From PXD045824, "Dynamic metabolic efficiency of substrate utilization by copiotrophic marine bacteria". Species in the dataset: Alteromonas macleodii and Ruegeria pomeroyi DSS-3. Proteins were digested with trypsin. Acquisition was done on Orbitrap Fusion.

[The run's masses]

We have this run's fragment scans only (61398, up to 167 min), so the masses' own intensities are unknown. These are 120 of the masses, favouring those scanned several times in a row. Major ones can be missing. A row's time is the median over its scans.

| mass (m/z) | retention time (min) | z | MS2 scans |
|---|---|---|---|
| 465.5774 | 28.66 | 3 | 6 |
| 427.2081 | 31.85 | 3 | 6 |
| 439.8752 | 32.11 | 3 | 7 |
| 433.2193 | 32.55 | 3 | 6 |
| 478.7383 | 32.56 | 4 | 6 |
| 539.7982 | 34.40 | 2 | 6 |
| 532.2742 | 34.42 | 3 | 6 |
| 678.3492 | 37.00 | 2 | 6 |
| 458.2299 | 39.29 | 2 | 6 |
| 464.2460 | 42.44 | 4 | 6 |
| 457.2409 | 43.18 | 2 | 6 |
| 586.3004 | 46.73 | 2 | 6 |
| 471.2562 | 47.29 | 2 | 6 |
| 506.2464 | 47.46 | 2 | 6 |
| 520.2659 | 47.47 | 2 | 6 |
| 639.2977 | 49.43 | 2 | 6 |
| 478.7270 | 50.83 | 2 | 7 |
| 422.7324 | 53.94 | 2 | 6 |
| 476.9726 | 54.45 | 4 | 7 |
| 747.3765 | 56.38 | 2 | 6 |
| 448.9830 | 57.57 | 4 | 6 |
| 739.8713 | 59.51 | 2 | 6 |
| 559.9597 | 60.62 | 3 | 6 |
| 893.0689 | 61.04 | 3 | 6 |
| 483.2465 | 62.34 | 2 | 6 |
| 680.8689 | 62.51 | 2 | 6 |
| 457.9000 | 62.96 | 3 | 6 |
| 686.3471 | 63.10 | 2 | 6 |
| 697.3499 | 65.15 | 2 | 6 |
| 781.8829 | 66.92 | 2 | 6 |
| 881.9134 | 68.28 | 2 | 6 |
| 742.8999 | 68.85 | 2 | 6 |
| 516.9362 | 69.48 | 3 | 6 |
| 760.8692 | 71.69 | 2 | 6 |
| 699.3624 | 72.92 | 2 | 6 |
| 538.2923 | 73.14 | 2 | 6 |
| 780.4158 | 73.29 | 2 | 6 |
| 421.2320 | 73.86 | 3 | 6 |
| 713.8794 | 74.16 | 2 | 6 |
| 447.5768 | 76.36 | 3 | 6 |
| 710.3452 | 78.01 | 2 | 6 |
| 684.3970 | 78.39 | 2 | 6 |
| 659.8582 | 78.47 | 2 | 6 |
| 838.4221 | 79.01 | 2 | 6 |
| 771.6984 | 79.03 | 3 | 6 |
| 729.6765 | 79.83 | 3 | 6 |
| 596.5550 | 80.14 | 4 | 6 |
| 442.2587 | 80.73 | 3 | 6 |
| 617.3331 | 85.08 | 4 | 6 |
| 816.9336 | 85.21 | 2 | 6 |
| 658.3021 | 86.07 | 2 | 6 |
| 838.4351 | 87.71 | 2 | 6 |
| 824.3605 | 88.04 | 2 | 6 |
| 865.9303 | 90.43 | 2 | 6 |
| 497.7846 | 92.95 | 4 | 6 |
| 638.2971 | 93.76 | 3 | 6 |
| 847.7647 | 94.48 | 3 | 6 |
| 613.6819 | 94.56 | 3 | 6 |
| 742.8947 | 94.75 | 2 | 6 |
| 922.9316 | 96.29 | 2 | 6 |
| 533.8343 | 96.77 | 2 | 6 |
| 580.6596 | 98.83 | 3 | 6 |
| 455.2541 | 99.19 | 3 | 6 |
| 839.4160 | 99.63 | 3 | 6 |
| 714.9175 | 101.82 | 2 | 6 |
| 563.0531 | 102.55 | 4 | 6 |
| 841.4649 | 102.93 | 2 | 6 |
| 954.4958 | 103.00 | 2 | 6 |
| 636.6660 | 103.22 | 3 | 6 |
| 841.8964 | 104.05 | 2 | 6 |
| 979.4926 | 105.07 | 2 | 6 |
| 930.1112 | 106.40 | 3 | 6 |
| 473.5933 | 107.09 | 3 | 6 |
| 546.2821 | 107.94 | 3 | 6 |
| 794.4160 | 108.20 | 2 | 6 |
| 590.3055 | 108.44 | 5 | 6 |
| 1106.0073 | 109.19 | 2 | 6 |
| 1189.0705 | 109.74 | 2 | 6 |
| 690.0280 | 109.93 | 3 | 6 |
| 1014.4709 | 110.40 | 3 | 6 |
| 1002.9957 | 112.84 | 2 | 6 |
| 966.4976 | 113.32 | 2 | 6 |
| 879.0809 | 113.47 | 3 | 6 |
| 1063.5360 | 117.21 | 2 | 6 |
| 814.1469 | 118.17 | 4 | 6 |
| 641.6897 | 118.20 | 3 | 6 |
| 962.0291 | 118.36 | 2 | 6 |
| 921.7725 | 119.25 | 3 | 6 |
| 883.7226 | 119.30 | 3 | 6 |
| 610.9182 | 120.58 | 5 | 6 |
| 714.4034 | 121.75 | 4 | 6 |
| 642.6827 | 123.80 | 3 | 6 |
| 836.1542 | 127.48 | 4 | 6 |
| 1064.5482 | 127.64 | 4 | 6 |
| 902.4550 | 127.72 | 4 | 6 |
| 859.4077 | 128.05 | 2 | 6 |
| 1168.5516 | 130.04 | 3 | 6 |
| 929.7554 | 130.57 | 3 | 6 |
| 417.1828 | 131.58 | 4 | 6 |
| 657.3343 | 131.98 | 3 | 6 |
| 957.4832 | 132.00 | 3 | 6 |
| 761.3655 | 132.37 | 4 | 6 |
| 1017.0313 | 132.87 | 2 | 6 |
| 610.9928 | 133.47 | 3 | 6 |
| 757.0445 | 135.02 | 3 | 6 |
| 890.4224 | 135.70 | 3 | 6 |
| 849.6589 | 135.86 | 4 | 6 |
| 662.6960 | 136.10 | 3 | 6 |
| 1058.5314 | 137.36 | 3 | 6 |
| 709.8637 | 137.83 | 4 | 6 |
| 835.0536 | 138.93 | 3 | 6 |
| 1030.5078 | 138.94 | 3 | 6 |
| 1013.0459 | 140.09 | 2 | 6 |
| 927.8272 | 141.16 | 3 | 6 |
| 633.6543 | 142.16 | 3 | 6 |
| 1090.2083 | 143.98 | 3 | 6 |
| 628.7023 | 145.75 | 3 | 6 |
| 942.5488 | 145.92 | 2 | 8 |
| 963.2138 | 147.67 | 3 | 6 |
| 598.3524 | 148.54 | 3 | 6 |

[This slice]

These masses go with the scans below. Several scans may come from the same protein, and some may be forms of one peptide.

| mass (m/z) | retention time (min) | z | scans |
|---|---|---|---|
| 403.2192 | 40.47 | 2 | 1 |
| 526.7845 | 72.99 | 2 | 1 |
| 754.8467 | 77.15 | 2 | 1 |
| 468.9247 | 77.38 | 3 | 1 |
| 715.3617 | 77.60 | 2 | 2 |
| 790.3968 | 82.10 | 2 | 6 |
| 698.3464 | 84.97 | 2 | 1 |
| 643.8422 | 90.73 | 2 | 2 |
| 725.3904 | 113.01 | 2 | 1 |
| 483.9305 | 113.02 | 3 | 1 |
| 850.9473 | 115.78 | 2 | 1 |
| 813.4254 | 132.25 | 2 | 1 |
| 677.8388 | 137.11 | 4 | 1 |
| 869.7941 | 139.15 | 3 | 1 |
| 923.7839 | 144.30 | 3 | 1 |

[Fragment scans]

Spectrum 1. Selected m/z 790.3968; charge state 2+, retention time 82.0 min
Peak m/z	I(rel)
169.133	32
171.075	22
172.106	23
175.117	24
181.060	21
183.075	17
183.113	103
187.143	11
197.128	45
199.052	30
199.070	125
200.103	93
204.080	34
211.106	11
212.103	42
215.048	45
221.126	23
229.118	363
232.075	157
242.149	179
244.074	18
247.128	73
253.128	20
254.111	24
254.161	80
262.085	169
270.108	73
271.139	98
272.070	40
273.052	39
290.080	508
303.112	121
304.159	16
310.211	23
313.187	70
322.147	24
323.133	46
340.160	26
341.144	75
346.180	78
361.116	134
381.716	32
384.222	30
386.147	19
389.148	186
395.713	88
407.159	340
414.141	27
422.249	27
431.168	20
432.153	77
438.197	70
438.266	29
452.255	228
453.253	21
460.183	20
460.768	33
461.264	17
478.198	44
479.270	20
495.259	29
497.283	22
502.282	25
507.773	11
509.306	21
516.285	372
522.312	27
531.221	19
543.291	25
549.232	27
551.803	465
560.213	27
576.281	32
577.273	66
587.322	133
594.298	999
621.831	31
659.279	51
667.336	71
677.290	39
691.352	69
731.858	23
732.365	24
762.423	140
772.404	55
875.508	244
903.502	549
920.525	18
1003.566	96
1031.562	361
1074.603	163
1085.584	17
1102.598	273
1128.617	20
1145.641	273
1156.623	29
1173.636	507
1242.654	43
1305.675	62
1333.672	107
Top hit: RPPAGDPVIQAAC[+57.0215]EV
Conf.: very high
Protein: Uncharacterized protein (SPO1808, Q5LSG0)
Peak annotations: int(PV-CO) = 169.13; int(QA-CO) = 172.11; int(PV) = 197.13; int(QA) = 200.10; int(AC[+57.0215]-CO) = 204.08; y(2)-H2O = 229.12; int(AC[+57.0215]) = 232.08; int(IQ) = 242.15; y(2) = 247.13; b(2) = 254.16; int(C[+57.0215]E-CO) = 262.09; int(GDP) = 270.11; int(QAA) = 271.14; int(C[+57.0215]E-H2O) = 272.07; int(C[+57.0215]E) = 290.08; int(AAC[+57.0215]) = 303.11; int(PVI) = 310.21; int(IQA) = 313.19; int(PAGD) = 341.14; b(7)²⁺ = 346.18; int(AC[+57.0215]E) = 361.12; int(IQAA) = 384.22; y(3)-H2O = 389.15; b(8)²⁺ = 395.71; y(3) = 407.16; b(4) = 422.25; int(QAAC[+57.0215]) = 431.17; int(AAC[+57.0215]E) = 432.15; int(PPAGD) = 438.20; b(9)²⁺ = 452.26; y(4)-H2O = 460.18; b(5)-H2O = 461.26; y(4) = 478.20; b(5) = 479.27; b(10)-NH3²⁺ = 507.77; int(PVIQA) = 509.31; b(10)²⁺ = 516.29; y(5)-H2O = 531.22; b(11)-NH3²⁺ = 543.29; y(5) = 549.23; b(11)²⁺ = 551.80; b(6)-NH3 = 577.27; b(12)²⁺ = 587.32; b(6) = 594.30; y(6)-H2O = 659.28; b(13)²⁺ = 667.34; y(6) = 677.29; b(7) = 691.35; b(14)²⁺ = 731.86; b(14)²⁺ isotope = 732.37; b(8)-H2O = 772.40; a(9) = 875.51; b(9) = 903.50; a(10) = 1003.57; b(10) = 1031.56; a(11) = 1074.60; b(11) = 1102.60; a(12) = 1145.64; b(12) = 1173.64; a(13) = 1305.68; b(13) = 1333.67

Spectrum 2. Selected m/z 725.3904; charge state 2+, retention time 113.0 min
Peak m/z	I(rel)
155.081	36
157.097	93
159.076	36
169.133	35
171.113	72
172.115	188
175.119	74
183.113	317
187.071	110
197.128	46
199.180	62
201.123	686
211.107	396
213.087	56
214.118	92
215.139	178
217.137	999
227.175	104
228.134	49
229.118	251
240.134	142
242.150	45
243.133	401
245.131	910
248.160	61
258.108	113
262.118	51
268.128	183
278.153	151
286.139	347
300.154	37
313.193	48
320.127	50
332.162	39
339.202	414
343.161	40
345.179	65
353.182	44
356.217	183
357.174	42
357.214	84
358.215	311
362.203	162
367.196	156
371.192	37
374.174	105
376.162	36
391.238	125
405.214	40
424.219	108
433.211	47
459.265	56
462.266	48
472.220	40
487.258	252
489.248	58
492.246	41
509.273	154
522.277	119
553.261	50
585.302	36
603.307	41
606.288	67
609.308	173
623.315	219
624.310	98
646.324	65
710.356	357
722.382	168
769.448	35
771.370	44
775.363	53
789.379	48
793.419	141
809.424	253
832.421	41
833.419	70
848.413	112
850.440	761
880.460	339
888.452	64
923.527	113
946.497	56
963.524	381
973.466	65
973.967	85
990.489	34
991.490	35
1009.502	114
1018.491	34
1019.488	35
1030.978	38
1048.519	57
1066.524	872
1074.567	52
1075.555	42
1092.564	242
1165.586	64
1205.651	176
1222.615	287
Top hit: MLLEIGAVNFNTK
Conf.: very high
Protein: Orotate phosphoribosyltransferase (pyrE, Q5LQ42)
Peak annotations: a(2) = 217.14; int(GAV) = 228.13; int(IGA) = 242.15; b(2) = 245.13; y(2) = 248.16; int(EIG) = 300.15; y(3)-NH3 = 345.18; y(6)-NH3²⁺ = 353.18; int(LLE) = 356.22; b(3) = 358.22; y(3) = 362.20; int(EIGA) = 371.19; int(NFN) = 376.16; a(4) = 459.27; b(4) = 487.26; y(4)-NH3 = 492.25; y(4) = 509.27; y(5)-NH3 = 606.29; y(5) = 623.32; y(6) = 722.38; y(7) = 793.42; y(8)-NH3 = 833.42; y(8) = 850.44; y(9)-NH3 = 946.50; y(9) = 963.52; y(10) = 1092.56; y(11) = 1205.65
Apparently also in the isolation window: EVGVGEAVTSMLMK [z=2] - b(2) = 229.12; y(2) = 278.15; b(3) = 286.14; y(3) = 391.24; y(4) = 522.28; y(5) = 609.31; y(6) = 710.36; y(7) = 809.42; y(8) = 880.46; y(9) = 1009.50; y(10) = 1066.52; y(11) = 1165.59; y(12) = 1222.62

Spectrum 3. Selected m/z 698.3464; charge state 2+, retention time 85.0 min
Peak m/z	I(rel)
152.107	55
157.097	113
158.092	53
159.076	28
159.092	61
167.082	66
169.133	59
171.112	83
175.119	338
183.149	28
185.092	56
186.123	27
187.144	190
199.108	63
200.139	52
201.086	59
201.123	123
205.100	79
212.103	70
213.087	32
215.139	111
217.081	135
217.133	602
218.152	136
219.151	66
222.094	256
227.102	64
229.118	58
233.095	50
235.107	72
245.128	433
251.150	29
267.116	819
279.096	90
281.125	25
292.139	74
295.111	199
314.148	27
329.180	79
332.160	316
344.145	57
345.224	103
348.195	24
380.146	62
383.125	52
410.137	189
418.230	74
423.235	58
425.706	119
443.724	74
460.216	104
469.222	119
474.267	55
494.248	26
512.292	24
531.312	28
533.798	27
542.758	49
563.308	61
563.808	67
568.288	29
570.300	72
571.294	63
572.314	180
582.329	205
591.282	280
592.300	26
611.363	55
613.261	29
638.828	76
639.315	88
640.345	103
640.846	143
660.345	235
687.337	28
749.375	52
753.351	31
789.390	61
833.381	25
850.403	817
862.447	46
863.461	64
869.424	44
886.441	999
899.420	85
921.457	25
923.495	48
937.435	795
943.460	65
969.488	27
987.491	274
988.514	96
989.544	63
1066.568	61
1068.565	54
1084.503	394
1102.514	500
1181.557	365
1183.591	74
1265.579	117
Top hit: LTPFSPNSETFR
Conf.: very high
Protein: Uncharacterized protein (HW564_12295, A0A850LIG3)
Peak annotations: y(1)-NH3 = 158.09; y(1) = 175.12; a(2) = 187.14; b(2) = 215.14; int(PFS-H2O) = 314.15; int(PFS) = 332.16; y(3) = 423.24; y(7)²⁺ = 425.71; y(8)-H2O²⁺ = 460.22; y(8)²⁺ = 469.22; y(9)²⁺ = 542.76; y(10)²⁺ = 591.28; y(5) = 639.32; y(6) = 753.35; y(7)-NH3 = 833.38; y(7) = 850.40; y(8) = 937.44; y(9) = 1084.50; y(10) = 1181.56; y(11)-NH3 = 1265.58
Apparently also in the isolation window: MYDTPEWEAVR [z=2] - b(2) = 295.11; y(3) = 345.22; b(3) = 410.14; y(4) = 474.27; y(5) = 660.35; y(6) = 789.39; y(7) = 886.44; y(8) = 987.49; y(9) = 1102.51

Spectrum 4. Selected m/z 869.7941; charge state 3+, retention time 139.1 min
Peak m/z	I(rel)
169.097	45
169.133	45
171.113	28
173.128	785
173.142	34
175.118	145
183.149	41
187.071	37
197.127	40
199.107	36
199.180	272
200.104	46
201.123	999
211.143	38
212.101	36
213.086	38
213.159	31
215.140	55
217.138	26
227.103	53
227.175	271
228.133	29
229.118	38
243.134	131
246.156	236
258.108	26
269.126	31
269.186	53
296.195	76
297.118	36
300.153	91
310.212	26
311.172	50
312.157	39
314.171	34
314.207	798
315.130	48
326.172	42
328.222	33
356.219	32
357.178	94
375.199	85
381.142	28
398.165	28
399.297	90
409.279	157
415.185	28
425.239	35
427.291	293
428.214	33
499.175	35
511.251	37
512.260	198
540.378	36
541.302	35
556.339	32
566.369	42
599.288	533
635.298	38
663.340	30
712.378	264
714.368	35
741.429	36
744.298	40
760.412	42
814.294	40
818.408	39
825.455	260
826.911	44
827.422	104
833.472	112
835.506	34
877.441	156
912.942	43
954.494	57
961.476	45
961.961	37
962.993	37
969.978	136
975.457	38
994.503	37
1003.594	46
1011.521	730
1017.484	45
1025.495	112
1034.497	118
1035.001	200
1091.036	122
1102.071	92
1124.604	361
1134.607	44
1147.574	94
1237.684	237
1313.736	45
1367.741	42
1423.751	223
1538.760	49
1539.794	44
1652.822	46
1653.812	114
Top hit: TVLLLENATNDGELLGELISHEAR
Conf.: very high
Protein: Uncharacterized protein (HW564_12295, A0A850LIG3)
Peak annotations: int(LG) = 171.11; a(2) = 173.13; y(1) = 175.12; int(GE) = 187.07; int(LL-CO) = 199.18; b(2) = 201.12; int(VL) = 213.16; int(LE-CO) = 215.14; int(LL) = 227.18; int(LE) = 243.13; y(2) = 246.16; b(3)-H2O = 296.20; int(ENA-H2O) = 297.12; y(5)²⁺ = 300.15; b(3) = 314.21; int(ENA) = 315.13; int(LLE) = 356.22; int(LEN) = 357.18; y(3) = 375.20; a(4) = 399.30; b(4)-H2O = 409.28; b(4) = 427.29; int(LENA) = 428.21; y(4) = 512.26; b(5) = 540.38; y(5) = 599.29; y(6) = 712.38; y(15)-NH3²⁺ = 818.41; y(7) = 825.46; y(15)²⁺ = 826.91; y(16)²⁺ = 877.44; y(17)²⁺ = 912.94; y(8) = 954.49; y(18)-NH3²⁺ = 961.48; y(18)²⁺ = 969.98; y(9)-NH3 = 994.50; y(9) = 1011.52; y(19)-H2O²⁺ = 1025.50; y(19)²⁺ = 1034.50; y(19)²⁺ isotope = 1035.00; y(20)²⁺ = 1091.04; y(10) = 1124.60; y(21)²⁺ = 1147.57; y(11) = 1237.68; y(13) = 1423.75; y(14) = 1538.76; y(15) = 1652.82

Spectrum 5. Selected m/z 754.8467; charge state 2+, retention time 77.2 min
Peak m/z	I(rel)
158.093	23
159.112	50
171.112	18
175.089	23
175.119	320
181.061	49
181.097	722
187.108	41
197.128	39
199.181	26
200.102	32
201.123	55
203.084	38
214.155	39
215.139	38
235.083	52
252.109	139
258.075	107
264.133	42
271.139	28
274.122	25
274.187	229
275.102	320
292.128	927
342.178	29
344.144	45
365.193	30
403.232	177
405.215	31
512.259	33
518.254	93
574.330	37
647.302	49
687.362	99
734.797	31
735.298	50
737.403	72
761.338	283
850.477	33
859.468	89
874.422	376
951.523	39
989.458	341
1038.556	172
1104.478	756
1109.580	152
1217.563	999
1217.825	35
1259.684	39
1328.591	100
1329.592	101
Top hit: YQIDDLNEDEVR
Conf.: very high
Protein: Uncharacterized protein (HW564_12295, A0A850LIG3)
Peak annotations: y(1)-NH3 = 158.09; y(1) = 175.12; a(2) = 264.13; b(2)-H2O = 274.12; y(2) = 274.19; b(2)-NH3 = 275.10; b(2) = 292.13; int(IDD) = 344.14; y(3) = 403.23; b(3) = 405.22; y(4) = 518.25; y(5) = 647.30; y(6) = 761.34; y(7) = 874.42; y(8) = 989.46; y(9) = 1104.48; y(10) = 1217.56; y(11)-NH3 = 1328.59; y(11)-NH3 isotope = 1329.59

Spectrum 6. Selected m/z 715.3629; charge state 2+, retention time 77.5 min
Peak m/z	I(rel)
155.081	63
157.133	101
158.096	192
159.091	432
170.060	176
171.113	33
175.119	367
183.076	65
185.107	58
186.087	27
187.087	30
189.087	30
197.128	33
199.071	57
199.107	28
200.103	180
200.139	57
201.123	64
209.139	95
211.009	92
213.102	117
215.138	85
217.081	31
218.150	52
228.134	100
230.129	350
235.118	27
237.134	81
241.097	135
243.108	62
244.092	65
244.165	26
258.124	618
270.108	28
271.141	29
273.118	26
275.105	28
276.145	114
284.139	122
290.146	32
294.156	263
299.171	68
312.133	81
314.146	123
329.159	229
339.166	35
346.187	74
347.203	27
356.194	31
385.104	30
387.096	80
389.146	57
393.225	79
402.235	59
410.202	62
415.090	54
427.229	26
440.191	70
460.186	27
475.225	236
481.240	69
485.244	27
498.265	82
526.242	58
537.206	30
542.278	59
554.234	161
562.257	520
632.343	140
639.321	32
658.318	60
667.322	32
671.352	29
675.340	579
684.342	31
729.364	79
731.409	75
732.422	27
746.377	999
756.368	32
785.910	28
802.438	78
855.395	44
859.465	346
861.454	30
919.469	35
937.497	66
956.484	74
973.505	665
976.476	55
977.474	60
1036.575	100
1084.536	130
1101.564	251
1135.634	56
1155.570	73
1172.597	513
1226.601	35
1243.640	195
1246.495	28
Top hit: WAAQNLALSGQDR
Conf.: very high
Protein: Uncharacterized protein (HW564_12295, A0A850LIG3)
Peak annotations: immonium W = 159.09; y(1) = 175.12; int(GQ) = 186.09; int(AQ) = 200.10; int(NL-CO) = 200.14; int(LS) = 201.12; int(NL) = 228.13; a(2) = 230.13; int(QN) = 243.11; int(QD) = 244.09; b(2) = 258.12; int(AAQ) = 271.14; y(2)-NH3 = 273.12; y(2) = 290.15; int(NLA) = 299.17; int(AQN) = 314.15; b(3) = 329.16; int(QNL) = 356.19; int(AQNL) = 427.23; b(4)-NH3 = 440.19; y(4) = 475.23; y(10)-H2O²⁺ = 542.28; b(5)-NH3 = 554.23; y(5) = 562.26; y(6)-NH3 = 658.32; b(6)-NH3 = 667.32; y(6) = 675.34; b(6) = 684.34; y(7) = 746.38; y(8) = 859.47; y(9)-NH3 = 956.48; y(9) = 973.51; y(10)-NH3 = 1084.54; y(10) = 1101.56; y(11)-NH3 = 1155.57; y(11) = 1172.60; y(12)-NH3 = 1226.60; y(12) = 1243.64
Apparently also in the isolation window: GVHVVTVNEYLAK [z=2] - y(2) = 218.15; b(3) = 294.16; b(4) = 393.23; y(8) = 937.50; y(10) = 1135.63

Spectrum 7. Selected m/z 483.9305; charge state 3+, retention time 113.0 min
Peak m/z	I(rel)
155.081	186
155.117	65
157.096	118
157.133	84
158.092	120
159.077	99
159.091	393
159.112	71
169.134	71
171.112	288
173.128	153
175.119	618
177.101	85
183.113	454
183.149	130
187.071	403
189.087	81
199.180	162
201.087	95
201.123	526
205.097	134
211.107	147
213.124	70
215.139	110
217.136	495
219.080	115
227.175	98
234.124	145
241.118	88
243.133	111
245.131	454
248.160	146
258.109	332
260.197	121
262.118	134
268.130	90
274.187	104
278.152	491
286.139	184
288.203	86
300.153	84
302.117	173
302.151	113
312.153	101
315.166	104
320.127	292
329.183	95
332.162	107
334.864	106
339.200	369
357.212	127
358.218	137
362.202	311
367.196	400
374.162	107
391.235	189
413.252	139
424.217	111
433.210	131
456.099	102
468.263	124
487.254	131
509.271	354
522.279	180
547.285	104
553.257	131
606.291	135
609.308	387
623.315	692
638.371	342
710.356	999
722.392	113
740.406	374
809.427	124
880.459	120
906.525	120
Same neutral mass as scan 2, at another charge and at about the same time. Recurring here: that scan's b(2), b(3), b(4), y(2), y(3), y(4), y(5) and y(6).
Top hit: MLLEIGAVNFNTK
Conf.: very high
Protein: Orotate phosphoribosyltransferase (pyrE, Q5LQ42)
Peak annotations: a(2) = 217.14; b(2) = 245.13; y(2) = 248.16; b(3) = 358.22; y(3) = 362.20; b(4) = 487.25; y(4) = 509.27; y(5)-NH3 = 606.29; y(5) = 623.32; y(6) = 722.39
Apparently also in the isolation window: EVGVGEAVTSMLMK [z=3] - y(2) = 278.15; b(3) = 286.14; y(3) = 391.24; y(4) = 522.28; y(5) = 609.31; y(6) = 710.36; y(7) = 809.43; y(8) = 880.46

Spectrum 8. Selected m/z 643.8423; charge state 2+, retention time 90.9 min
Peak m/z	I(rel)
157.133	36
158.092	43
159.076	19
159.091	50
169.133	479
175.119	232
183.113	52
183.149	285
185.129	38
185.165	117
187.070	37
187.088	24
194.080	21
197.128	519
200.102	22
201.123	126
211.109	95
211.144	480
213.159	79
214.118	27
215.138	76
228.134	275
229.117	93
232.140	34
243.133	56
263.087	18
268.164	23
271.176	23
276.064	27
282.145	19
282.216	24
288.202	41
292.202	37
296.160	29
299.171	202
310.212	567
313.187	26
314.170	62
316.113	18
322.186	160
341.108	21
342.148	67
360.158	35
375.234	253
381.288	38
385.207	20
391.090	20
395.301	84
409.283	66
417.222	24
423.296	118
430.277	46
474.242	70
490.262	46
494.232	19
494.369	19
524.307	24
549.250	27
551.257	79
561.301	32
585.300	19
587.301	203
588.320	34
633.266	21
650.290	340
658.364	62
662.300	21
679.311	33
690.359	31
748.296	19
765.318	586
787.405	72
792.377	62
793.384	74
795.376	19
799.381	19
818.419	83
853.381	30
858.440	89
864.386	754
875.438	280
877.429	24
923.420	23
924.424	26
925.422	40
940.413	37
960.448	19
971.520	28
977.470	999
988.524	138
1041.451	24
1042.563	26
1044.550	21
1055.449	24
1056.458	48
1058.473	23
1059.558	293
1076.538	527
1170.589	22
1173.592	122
Top hit: LPVLVDC[+57.0215]DSLR
Conf.: very high
Protein: Uncharacterized protein (SPO1808, Q5LSG0)
Peak annotations: y(1)-NH3 = 158.09; int(PV-CO) = 169.13; y(1) = 175.12; int(SL-H2O) = 183.11; a(2) = 183.15; int(VL-CO) = 185.17; int(PV) = 197.13; int(SL) = 201.12; b(2) = 211.14; int(VL) = 213.16; y(2)-NH3 = 271.18; int(DC[+57.0215]) = 276.06; a(3) = 282.22; y(2) = 288.20; b(3)-H2O = 292.20; b(3) = 310.21; y(3) = 375.23; int(DC[+57.0215]D) = 391.09; a(4) = 395.30; int(PVLV) = 409.28; b(4) = 423.30; y(4) = 490.26; int(PVLVD) = 524.31; y(10)²⁺ = 587.30; y(5)-NH3 = 633.27; y(5) = 650.29; y(6)-NH3 = 748.30; y(6) = 765.32; y(7) = 864.39; y(8)-NH3 = 960.45; y(8) = 977.47; y(9) = 1076.54; y(10) = 1173.59

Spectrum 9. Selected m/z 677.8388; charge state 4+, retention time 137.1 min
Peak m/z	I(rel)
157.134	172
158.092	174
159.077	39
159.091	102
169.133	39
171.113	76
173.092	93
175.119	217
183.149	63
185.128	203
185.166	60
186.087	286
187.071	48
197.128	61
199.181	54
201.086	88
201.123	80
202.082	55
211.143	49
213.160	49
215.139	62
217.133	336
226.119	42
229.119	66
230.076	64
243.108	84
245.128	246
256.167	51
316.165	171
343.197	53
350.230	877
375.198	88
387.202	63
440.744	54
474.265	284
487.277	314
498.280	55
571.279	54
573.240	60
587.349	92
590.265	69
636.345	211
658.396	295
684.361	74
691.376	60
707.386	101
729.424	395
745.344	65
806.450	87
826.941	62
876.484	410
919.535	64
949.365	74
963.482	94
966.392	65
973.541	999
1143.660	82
Top hit: NAGFEAFDNIAGGETAGIPFAALVAER
Conf.: very high
Protein: Orotate phosphoribosyltransferase (pyrE, Q5LQ42)
Peak annotations: int(IA-CO) = 157.13; a(2) = 158.09; int(GE-CO) = 159.08; int(GI) = 171.11; int(TA) = 173.09; y(1) = 175.12; int(IP-CO) = 183.15; int(IA) = 185.13; int(LV-CO) = 185.17; b(2) = 186.09; int(GE) = 187.07; int(EA) = 201.09; int(DN-CO) = 202.08; int(IP) = 211.14; int(LV) = 213.16; int(PF-CO) = 217.13; int(DN) = 230.08; b(3) = 243.11; int(PF) = 245.13; int(AAL) = 256.17; int(PFA) = 316.17; int(TAGI) = 343.20; y(3) = 375.20; int(PFAA) = 387.20; y(4) = 474.27; y(9)²⁺ = 487.28; y(5) = 587.35; y(7) = 729.42; y(8) = 876.48; b(9)-NH3 = 949.37; b(9) = 966.39; y(9) = 973.54; y(11) = 1143.66

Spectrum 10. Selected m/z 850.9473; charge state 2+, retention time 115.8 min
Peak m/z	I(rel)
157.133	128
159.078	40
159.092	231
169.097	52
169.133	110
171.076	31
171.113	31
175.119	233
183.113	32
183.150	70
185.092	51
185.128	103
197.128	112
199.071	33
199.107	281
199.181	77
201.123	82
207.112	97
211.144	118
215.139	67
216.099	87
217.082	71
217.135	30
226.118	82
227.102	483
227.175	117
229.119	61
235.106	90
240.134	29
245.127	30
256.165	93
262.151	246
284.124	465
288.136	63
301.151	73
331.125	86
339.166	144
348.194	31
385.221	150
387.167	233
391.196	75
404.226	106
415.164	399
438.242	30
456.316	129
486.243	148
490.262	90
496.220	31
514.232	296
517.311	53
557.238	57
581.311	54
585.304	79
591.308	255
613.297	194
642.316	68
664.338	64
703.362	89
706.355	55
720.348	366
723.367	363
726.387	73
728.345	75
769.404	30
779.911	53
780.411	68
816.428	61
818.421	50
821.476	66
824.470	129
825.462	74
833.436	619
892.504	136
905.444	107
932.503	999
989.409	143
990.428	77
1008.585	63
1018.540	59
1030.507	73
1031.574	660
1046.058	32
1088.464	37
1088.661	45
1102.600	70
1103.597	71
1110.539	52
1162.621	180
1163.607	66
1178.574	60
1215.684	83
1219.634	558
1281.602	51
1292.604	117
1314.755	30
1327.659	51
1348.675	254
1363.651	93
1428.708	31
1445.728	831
Top hit: AALPEGMVVIETVESR
Conf.: very high
Protein: Uncharacterized protein (SPO1808, Q5LSG0)
Peak annotations: int(AL-CO) = 157.13; y(1) = 175.12; int(TV-H2O) = 183.11; int(LP-CO) = 183.15; int(AL) = 185.13; int(ES-H2O) = 199.07; int(PE-CO) = 199.11; int(TV) = 201.12; int(LP) = 211.14; int(ES) = 217.08; int(PE) = 227.10; int(VE) = 229.12; y(2)-NH3 = 245.13; b(3) = 256.17; y(2) = 262.15; int(PEG) = 284.12; int(GMV) = 288.14; y(3) = 391.20; int(PEGM) = 415.16; y(4) = 490.26; int(PEGMV) = 514.23; y(5) = 591.31; int(PEGMVV) = 613.30; y(6) = 720.35; y(13)²⁺ = 723.37; y(14)²⁺ = 779.91; y(14)²⁺ isotope = 780.41; y(7) = 833.44; y(8) = 932.50; y(9) = 1031.57; y(10) = 1162.62; y(11) = 1219.63; y(12) = 1348.68; y(13)-NH3 = 1428.71; y(13) = 1445.73

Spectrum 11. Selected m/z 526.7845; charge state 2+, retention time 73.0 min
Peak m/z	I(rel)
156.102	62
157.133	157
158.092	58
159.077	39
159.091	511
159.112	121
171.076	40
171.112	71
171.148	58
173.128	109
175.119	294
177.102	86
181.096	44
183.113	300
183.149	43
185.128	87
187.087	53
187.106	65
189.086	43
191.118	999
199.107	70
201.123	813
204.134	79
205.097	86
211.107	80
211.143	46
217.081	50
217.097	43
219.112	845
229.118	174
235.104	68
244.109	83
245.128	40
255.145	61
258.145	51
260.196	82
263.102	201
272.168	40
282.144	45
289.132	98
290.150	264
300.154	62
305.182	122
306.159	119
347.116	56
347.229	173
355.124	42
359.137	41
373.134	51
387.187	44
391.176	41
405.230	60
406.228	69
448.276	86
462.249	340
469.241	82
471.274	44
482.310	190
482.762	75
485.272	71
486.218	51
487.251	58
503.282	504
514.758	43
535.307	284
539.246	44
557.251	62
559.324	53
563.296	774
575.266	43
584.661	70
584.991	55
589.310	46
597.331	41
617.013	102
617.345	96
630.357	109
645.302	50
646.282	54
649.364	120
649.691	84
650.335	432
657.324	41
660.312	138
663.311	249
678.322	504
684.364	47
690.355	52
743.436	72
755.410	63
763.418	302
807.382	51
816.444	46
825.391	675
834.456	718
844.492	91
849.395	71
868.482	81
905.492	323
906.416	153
Top hit: FAALDSTSLK
Conf.: very high
Protein: Uncharacterized protein (SPO1808, Q5LSG0)
Peak annotations: a(2) = 191.12; b(2) = 219.11; y(2) = 260.20; b(3) = 290.15; int(ALD) = 300.15; y(3) = 347.23; int(ALDS) = 387.19; y(4) = 448.28; y(5) = 535.31; y(6) = 650.34; y(7) = 763.42; y(8)-H2O = 816.44; y(8) = 834.46; y(9) = 905.49
Apparently also in the isolation window: EVFDTGVMR [z=2] - y(1) = 175.12; b(2) = 229.12; y(2) = 306.16; y(3) = 405.23; y(4) = 462.25; y(5) = 563.30; y(6) = 678.32; y(7) = 825.39

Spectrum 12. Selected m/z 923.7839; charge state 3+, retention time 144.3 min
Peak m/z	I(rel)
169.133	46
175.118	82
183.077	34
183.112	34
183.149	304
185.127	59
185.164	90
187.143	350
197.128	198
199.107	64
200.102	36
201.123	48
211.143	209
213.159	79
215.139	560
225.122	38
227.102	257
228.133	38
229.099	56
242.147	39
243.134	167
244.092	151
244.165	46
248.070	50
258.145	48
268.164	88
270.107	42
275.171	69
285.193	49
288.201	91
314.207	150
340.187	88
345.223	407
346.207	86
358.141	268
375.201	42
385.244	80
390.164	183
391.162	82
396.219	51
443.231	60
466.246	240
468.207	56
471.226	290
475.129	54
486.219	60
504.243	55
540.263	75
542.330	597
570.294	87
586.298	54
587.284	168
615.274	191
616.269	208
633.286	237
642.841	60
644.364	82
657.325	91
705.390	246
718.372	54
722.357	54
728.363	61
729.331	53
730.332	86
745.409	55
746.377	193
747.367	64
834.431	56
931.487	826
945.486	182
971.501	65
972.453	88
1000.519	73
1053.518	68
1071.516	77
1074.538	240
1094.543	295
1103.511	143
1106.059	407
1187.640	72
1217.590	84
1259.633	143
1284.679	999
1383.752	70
Top hit: EIENFLPMEIVC[+57.0215]SLYPEYPVAQK
Conf.: very high
Protein: Uncharacterized protein (HW564_12295, A0A850LIG3)
Peak annotations: a(2) = 215.14; b(2)-H2O = 225.12; b(2) = 243.13; y(2)-NH3 = 258.15; int(PVA) = 268.16; y(2) = 275.17; y(3) = 346.21; int(PME) = 358.14; int(NFL) = 375.20; int(YPE) = 390.16; int(ENF) = 391.16; y(8)²⁺ = 466.25; b(4)-H2O = 468.21; int(LPME) = 471.23; b(4) = 486.22; int(IENF) = 504.24; y(5) = 542.33; int(PMEIV) = 570.29; b(5)-H2O = 615.27; b(5) = 633.29; int(PEYPVA) = 657.33; y(6) = 705.39; a(6) = 718.37; b(6)-H2O = 728.36; b(6) = 746.38; y(7) = 834.43; y(8) = 931.49; y(9) = 1094.54; b(9) = 1103.51
Apparently also in the isolation window: TLVALDDDEVVTLVPLEAETALDGLR [z=3] - y(1) = 175.12; y(2) = 288.20; b(3) = 314.21; y(3) = 345.22; b(4) = 385.24; b(9) = 972.45; b(10) = 1071.52; y(10) = 1074.54; y(12) = 1284.68; y(13) = 1383.75

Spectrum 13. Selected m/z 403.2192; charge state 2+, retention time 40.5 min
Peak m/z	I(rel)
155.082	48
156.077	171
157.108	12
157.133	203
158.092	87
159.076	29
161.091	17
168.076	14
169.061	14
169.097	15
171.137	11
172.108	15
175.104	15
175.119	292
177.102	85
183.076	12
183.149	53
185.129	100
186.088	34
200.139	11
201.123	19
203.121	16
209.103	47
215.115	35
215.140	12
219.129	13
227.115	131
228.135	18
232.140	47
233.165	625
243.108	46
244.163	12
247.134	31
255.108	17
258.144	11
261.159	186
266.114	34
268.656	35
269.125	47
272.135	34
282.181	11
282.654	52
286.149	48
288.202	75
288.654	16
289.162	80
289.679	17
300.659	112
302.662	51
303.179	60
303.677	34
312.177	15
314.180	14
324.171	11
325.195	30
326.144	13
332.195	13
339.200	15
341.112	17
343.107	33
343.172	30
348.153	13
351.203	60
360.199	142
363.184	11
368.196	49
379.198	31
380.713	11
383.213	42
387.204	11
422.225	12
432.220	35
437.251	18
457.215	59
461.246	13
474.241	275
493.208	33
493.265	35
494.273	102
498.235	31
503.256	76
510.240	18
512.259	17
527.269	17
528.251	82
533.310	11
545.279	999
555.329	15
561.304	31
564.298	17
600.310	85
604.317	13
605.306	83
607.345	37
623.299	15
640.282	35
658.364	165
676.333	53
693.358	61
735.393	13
Top hit: FLANGAGR
Conf.: very high
Protein: Uncharacterized protein (HW564_12295, A0A850LIG3)
Peak annotations: y(1)-H2O = 157.11; int(LA-CO) = 157.13; y(1)-NH3 = 158.09; y(1) = 175.12; int(LA) = 185.13; int(AN) = 186.09; y(2)-NH3 = 215.12; y(2) = 232.14; a(2) = 233.17; int(ANG) = 243.11; b(2) = 261.16; y(3)-NH3 = 286.15; y(3) = 303.18; b(3) = 332.20; y(4)-NH3 = 343.17; y(4) = 360.20; y(5)-NH3 = 457.22; y(5) = 474.24; b(5) = 503.26; y(6)-NH3 = 528.25; y(6) = 545.28; y(7) = 658.36

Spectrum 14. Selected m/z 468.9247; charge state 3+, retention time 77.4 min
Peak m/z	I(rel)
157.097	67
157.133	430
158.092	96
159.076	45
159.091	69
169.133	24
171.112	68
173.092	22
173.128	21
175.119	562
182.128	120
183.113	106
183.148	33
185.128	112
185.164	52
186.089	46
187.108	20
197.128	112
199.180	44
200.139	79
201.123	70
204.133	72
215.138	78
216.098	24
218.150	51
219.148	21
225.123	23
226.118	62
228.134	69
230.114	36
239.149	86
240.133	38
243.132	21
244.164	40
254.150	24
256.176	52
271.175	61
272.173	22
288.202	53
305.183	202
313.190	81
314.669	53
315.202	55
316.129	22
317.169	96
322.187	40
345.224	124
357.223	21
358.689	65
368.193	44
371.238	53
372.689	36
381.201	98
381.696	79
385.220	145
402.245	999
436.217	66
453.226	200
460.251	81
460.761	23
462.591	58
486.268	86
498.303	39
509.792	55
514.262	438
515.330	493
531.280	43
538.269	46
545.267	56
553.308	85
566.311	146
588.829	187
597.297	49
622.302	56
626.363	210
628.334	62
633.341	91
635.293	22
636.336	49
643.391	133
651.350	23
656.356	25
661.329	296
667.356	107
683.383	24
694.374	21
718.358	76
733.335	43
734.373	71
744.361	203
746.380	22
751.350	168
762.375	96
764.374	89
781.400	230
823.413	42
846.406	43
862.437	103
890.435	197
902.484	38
Top hit: VREEFTQLGGLR
Conf.: very high
Protein: Uncharacterized protein (HW564_12295, A0A850LIG3)
Peak annotations: y(1)-NH3 = 158.09; int(LG) = 171.11; y(1) = 175.12; int(LGG) = 228.13; int(TQ) = 230.11; b(2)-NH3 = 239.15; b(2) = 256.18; y(2)-NH3 = 271.18; y(2) = 288.20; y(3) = 345.22; a(3) = 357.22; b(3)-NH3 = 368.19; b(6)-H2O²⁺ = 372.69; b(6)²⁺ = 381.70; b(3) = 385.22; y(4) = 402.25; a(4) = 486.27; y(5)-NH3 = 498.30; b(4) = 514.26; y(5) = 515.33; y(6)-NH3 = 626.36; y(6) = 643.39; b(5) = 661.33; b(6)-H2O = 744.36; b(6) = 762.38; a(7) = 862.44; b(7) = 890.44

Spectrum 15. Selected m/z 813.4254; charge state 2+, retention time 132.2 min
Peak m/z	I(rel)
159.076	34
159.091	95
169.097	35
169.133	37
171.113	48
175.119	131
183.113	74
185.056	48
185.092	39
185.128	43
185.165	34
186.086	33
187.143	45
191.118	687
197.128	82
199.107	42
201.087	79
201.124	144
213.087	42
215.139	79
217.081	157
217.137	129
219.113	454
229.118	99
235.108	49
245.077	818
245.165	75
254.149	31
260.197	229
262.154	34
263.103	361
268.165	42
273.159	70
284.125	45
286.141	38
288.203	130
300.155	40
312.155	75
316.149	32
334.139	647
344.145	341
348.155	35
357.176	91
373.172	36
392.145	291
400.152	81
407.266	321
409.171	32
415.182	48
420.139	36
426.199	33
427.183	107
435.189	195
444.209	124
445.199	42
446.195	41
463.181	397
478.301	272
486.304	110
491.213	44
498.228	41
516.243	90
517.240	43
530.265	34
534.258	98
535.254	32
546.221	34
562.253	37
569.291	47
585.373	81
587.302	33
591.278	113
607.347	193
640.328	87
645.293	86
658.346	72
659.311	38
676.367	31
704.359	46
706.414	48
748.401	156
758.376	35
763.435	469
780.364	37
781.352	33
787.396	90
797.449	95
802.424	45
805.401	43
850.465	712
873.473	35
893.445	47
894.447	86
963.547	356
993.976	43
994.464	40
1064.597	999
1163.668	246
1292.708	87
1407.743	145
Top hit: AFDEVTLSGVEAFLK
Conf.: very high
Protein: Orotate phosphoribosyltransferase (pyrE, Q5LQ42)
Peak annotations: int(VT-H2O) = 183.11; int(TL-CO) = 187.14; a(2) = 191.12; int(TL-H2O) = 197.13; int(EA) = 201.09; int(VT) = 201.12; int(TL) = 215.14; int(DE-CO) = 217.08; b(2) = 219.11; int(EV) = 229.12; int(FD-CO) = 235.11; int(DE) = 245.08; y(2) = 260.20; int(FD) = 263.10; int(GVE) = 286.14; int(VEA) = 300.16; b(3) = 334.14; int(DEV) = 344.15; int(EAF) = 348.16; int(GVEA) = 357.18; int(SGVE) = 373.17; int(FDE) = 392.15; y(3) = 407.27; a(4) = 435.19; b(4) = 463.18; y(4) = 478.30; int(FDEV) = 491.21; a(5) = 534.26; b(5) = 562.25; y(5) = 607.35; b(6)-H2O = 645.29; y(6) = 706.41; b(7)-H2O = 758.38; y(7) = 763.44; y(8) = 850.47; y(9) = 963.55; y(10) = 1064.60; y(11) = 1163.67; y(12) = 1292.71; y(13) = 1407.74

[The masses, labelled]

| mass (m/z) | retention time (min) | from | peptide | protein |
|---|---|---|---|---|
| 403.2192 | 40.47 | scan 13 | FLANGAGR | Uncharacterized protein (A0A850LIG3) |
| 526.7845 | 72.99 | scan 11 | FAALDSTSLK | Uncharacterized protein (Q5LSG0) |
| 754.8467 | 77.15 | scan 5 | YQIDDLNEDEVR | Uncharacterized protein (A0A850LIG3) |
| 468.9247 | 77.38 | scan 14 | VREEFTQLGGLR | Uncharacterized protein (A0A850LIG3) |
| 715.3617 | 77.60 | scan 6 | WAAQNLALSGQDR | Uncharacterized protein (A0A850LIG3) |
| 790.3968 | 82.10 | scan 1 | RPPAGDPVIQAAC[+57.0215]EV | Uncharacterized protein (Q5LSG0) |
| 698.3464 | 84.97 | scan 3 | LTPFSPNSETFR | Uncharacterized protein (A0A850LIG3) |
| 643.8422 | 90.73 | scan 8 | LPVLVDC[+57.0215]DSLR | Uncharacterized protein (Q5LSG0) |
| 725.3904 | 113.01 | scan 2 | MLLEIGAVNFNTK | pyrE |
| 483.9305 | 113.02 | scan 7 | MLLEIGAVNFNTK | pyrE |
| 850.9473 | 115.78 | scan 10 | AALPEGMVVIETVESR | Uncharacterized protein (Q5LSG0) |
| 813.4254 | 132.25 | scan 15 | AFDEVTLSGVEAFLK | pyrE |
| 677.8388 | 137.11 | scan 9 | NAGFEAFDNIAGGETAGIPFAALVAER | pyrE |
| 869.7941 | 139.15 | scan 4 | TVLLLENATNDGELLGELISHEAR | Uncharacterized protein (A0A850LIG3) |
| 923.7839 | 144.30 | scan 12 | EIENFLPMEIVC[+57.0215]SLYPEYPVAQK | Uncharacterized protein (A0A850LIG3) |

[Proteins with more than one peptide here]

- Scans 1, 8, 10 and 11: 4 peptides of Uncharacterized protein (SPO1808, Q5LSG0). These scans cover residues 71-86, 102-111, 136-146 and 169-183 of its 183 residues.
- Scans 2, 7, 9 and 15: 3 peptides of Orotate phosphoribosyltransferase (pyrE, Q5LQ42). These scans cover residues 19-31, 72-98 and 200-214 of its 225 residues.
- Scans 3, 4, 5, 6, 12, 13 and 14: 7 peptides of Uncharacterized protein (HW564_12295, A0A850LIG3). These scans cover residues 47-59, 65-76, 117-140, 182-193, 215-237, 288-299 and 311-318 of its 353 residues.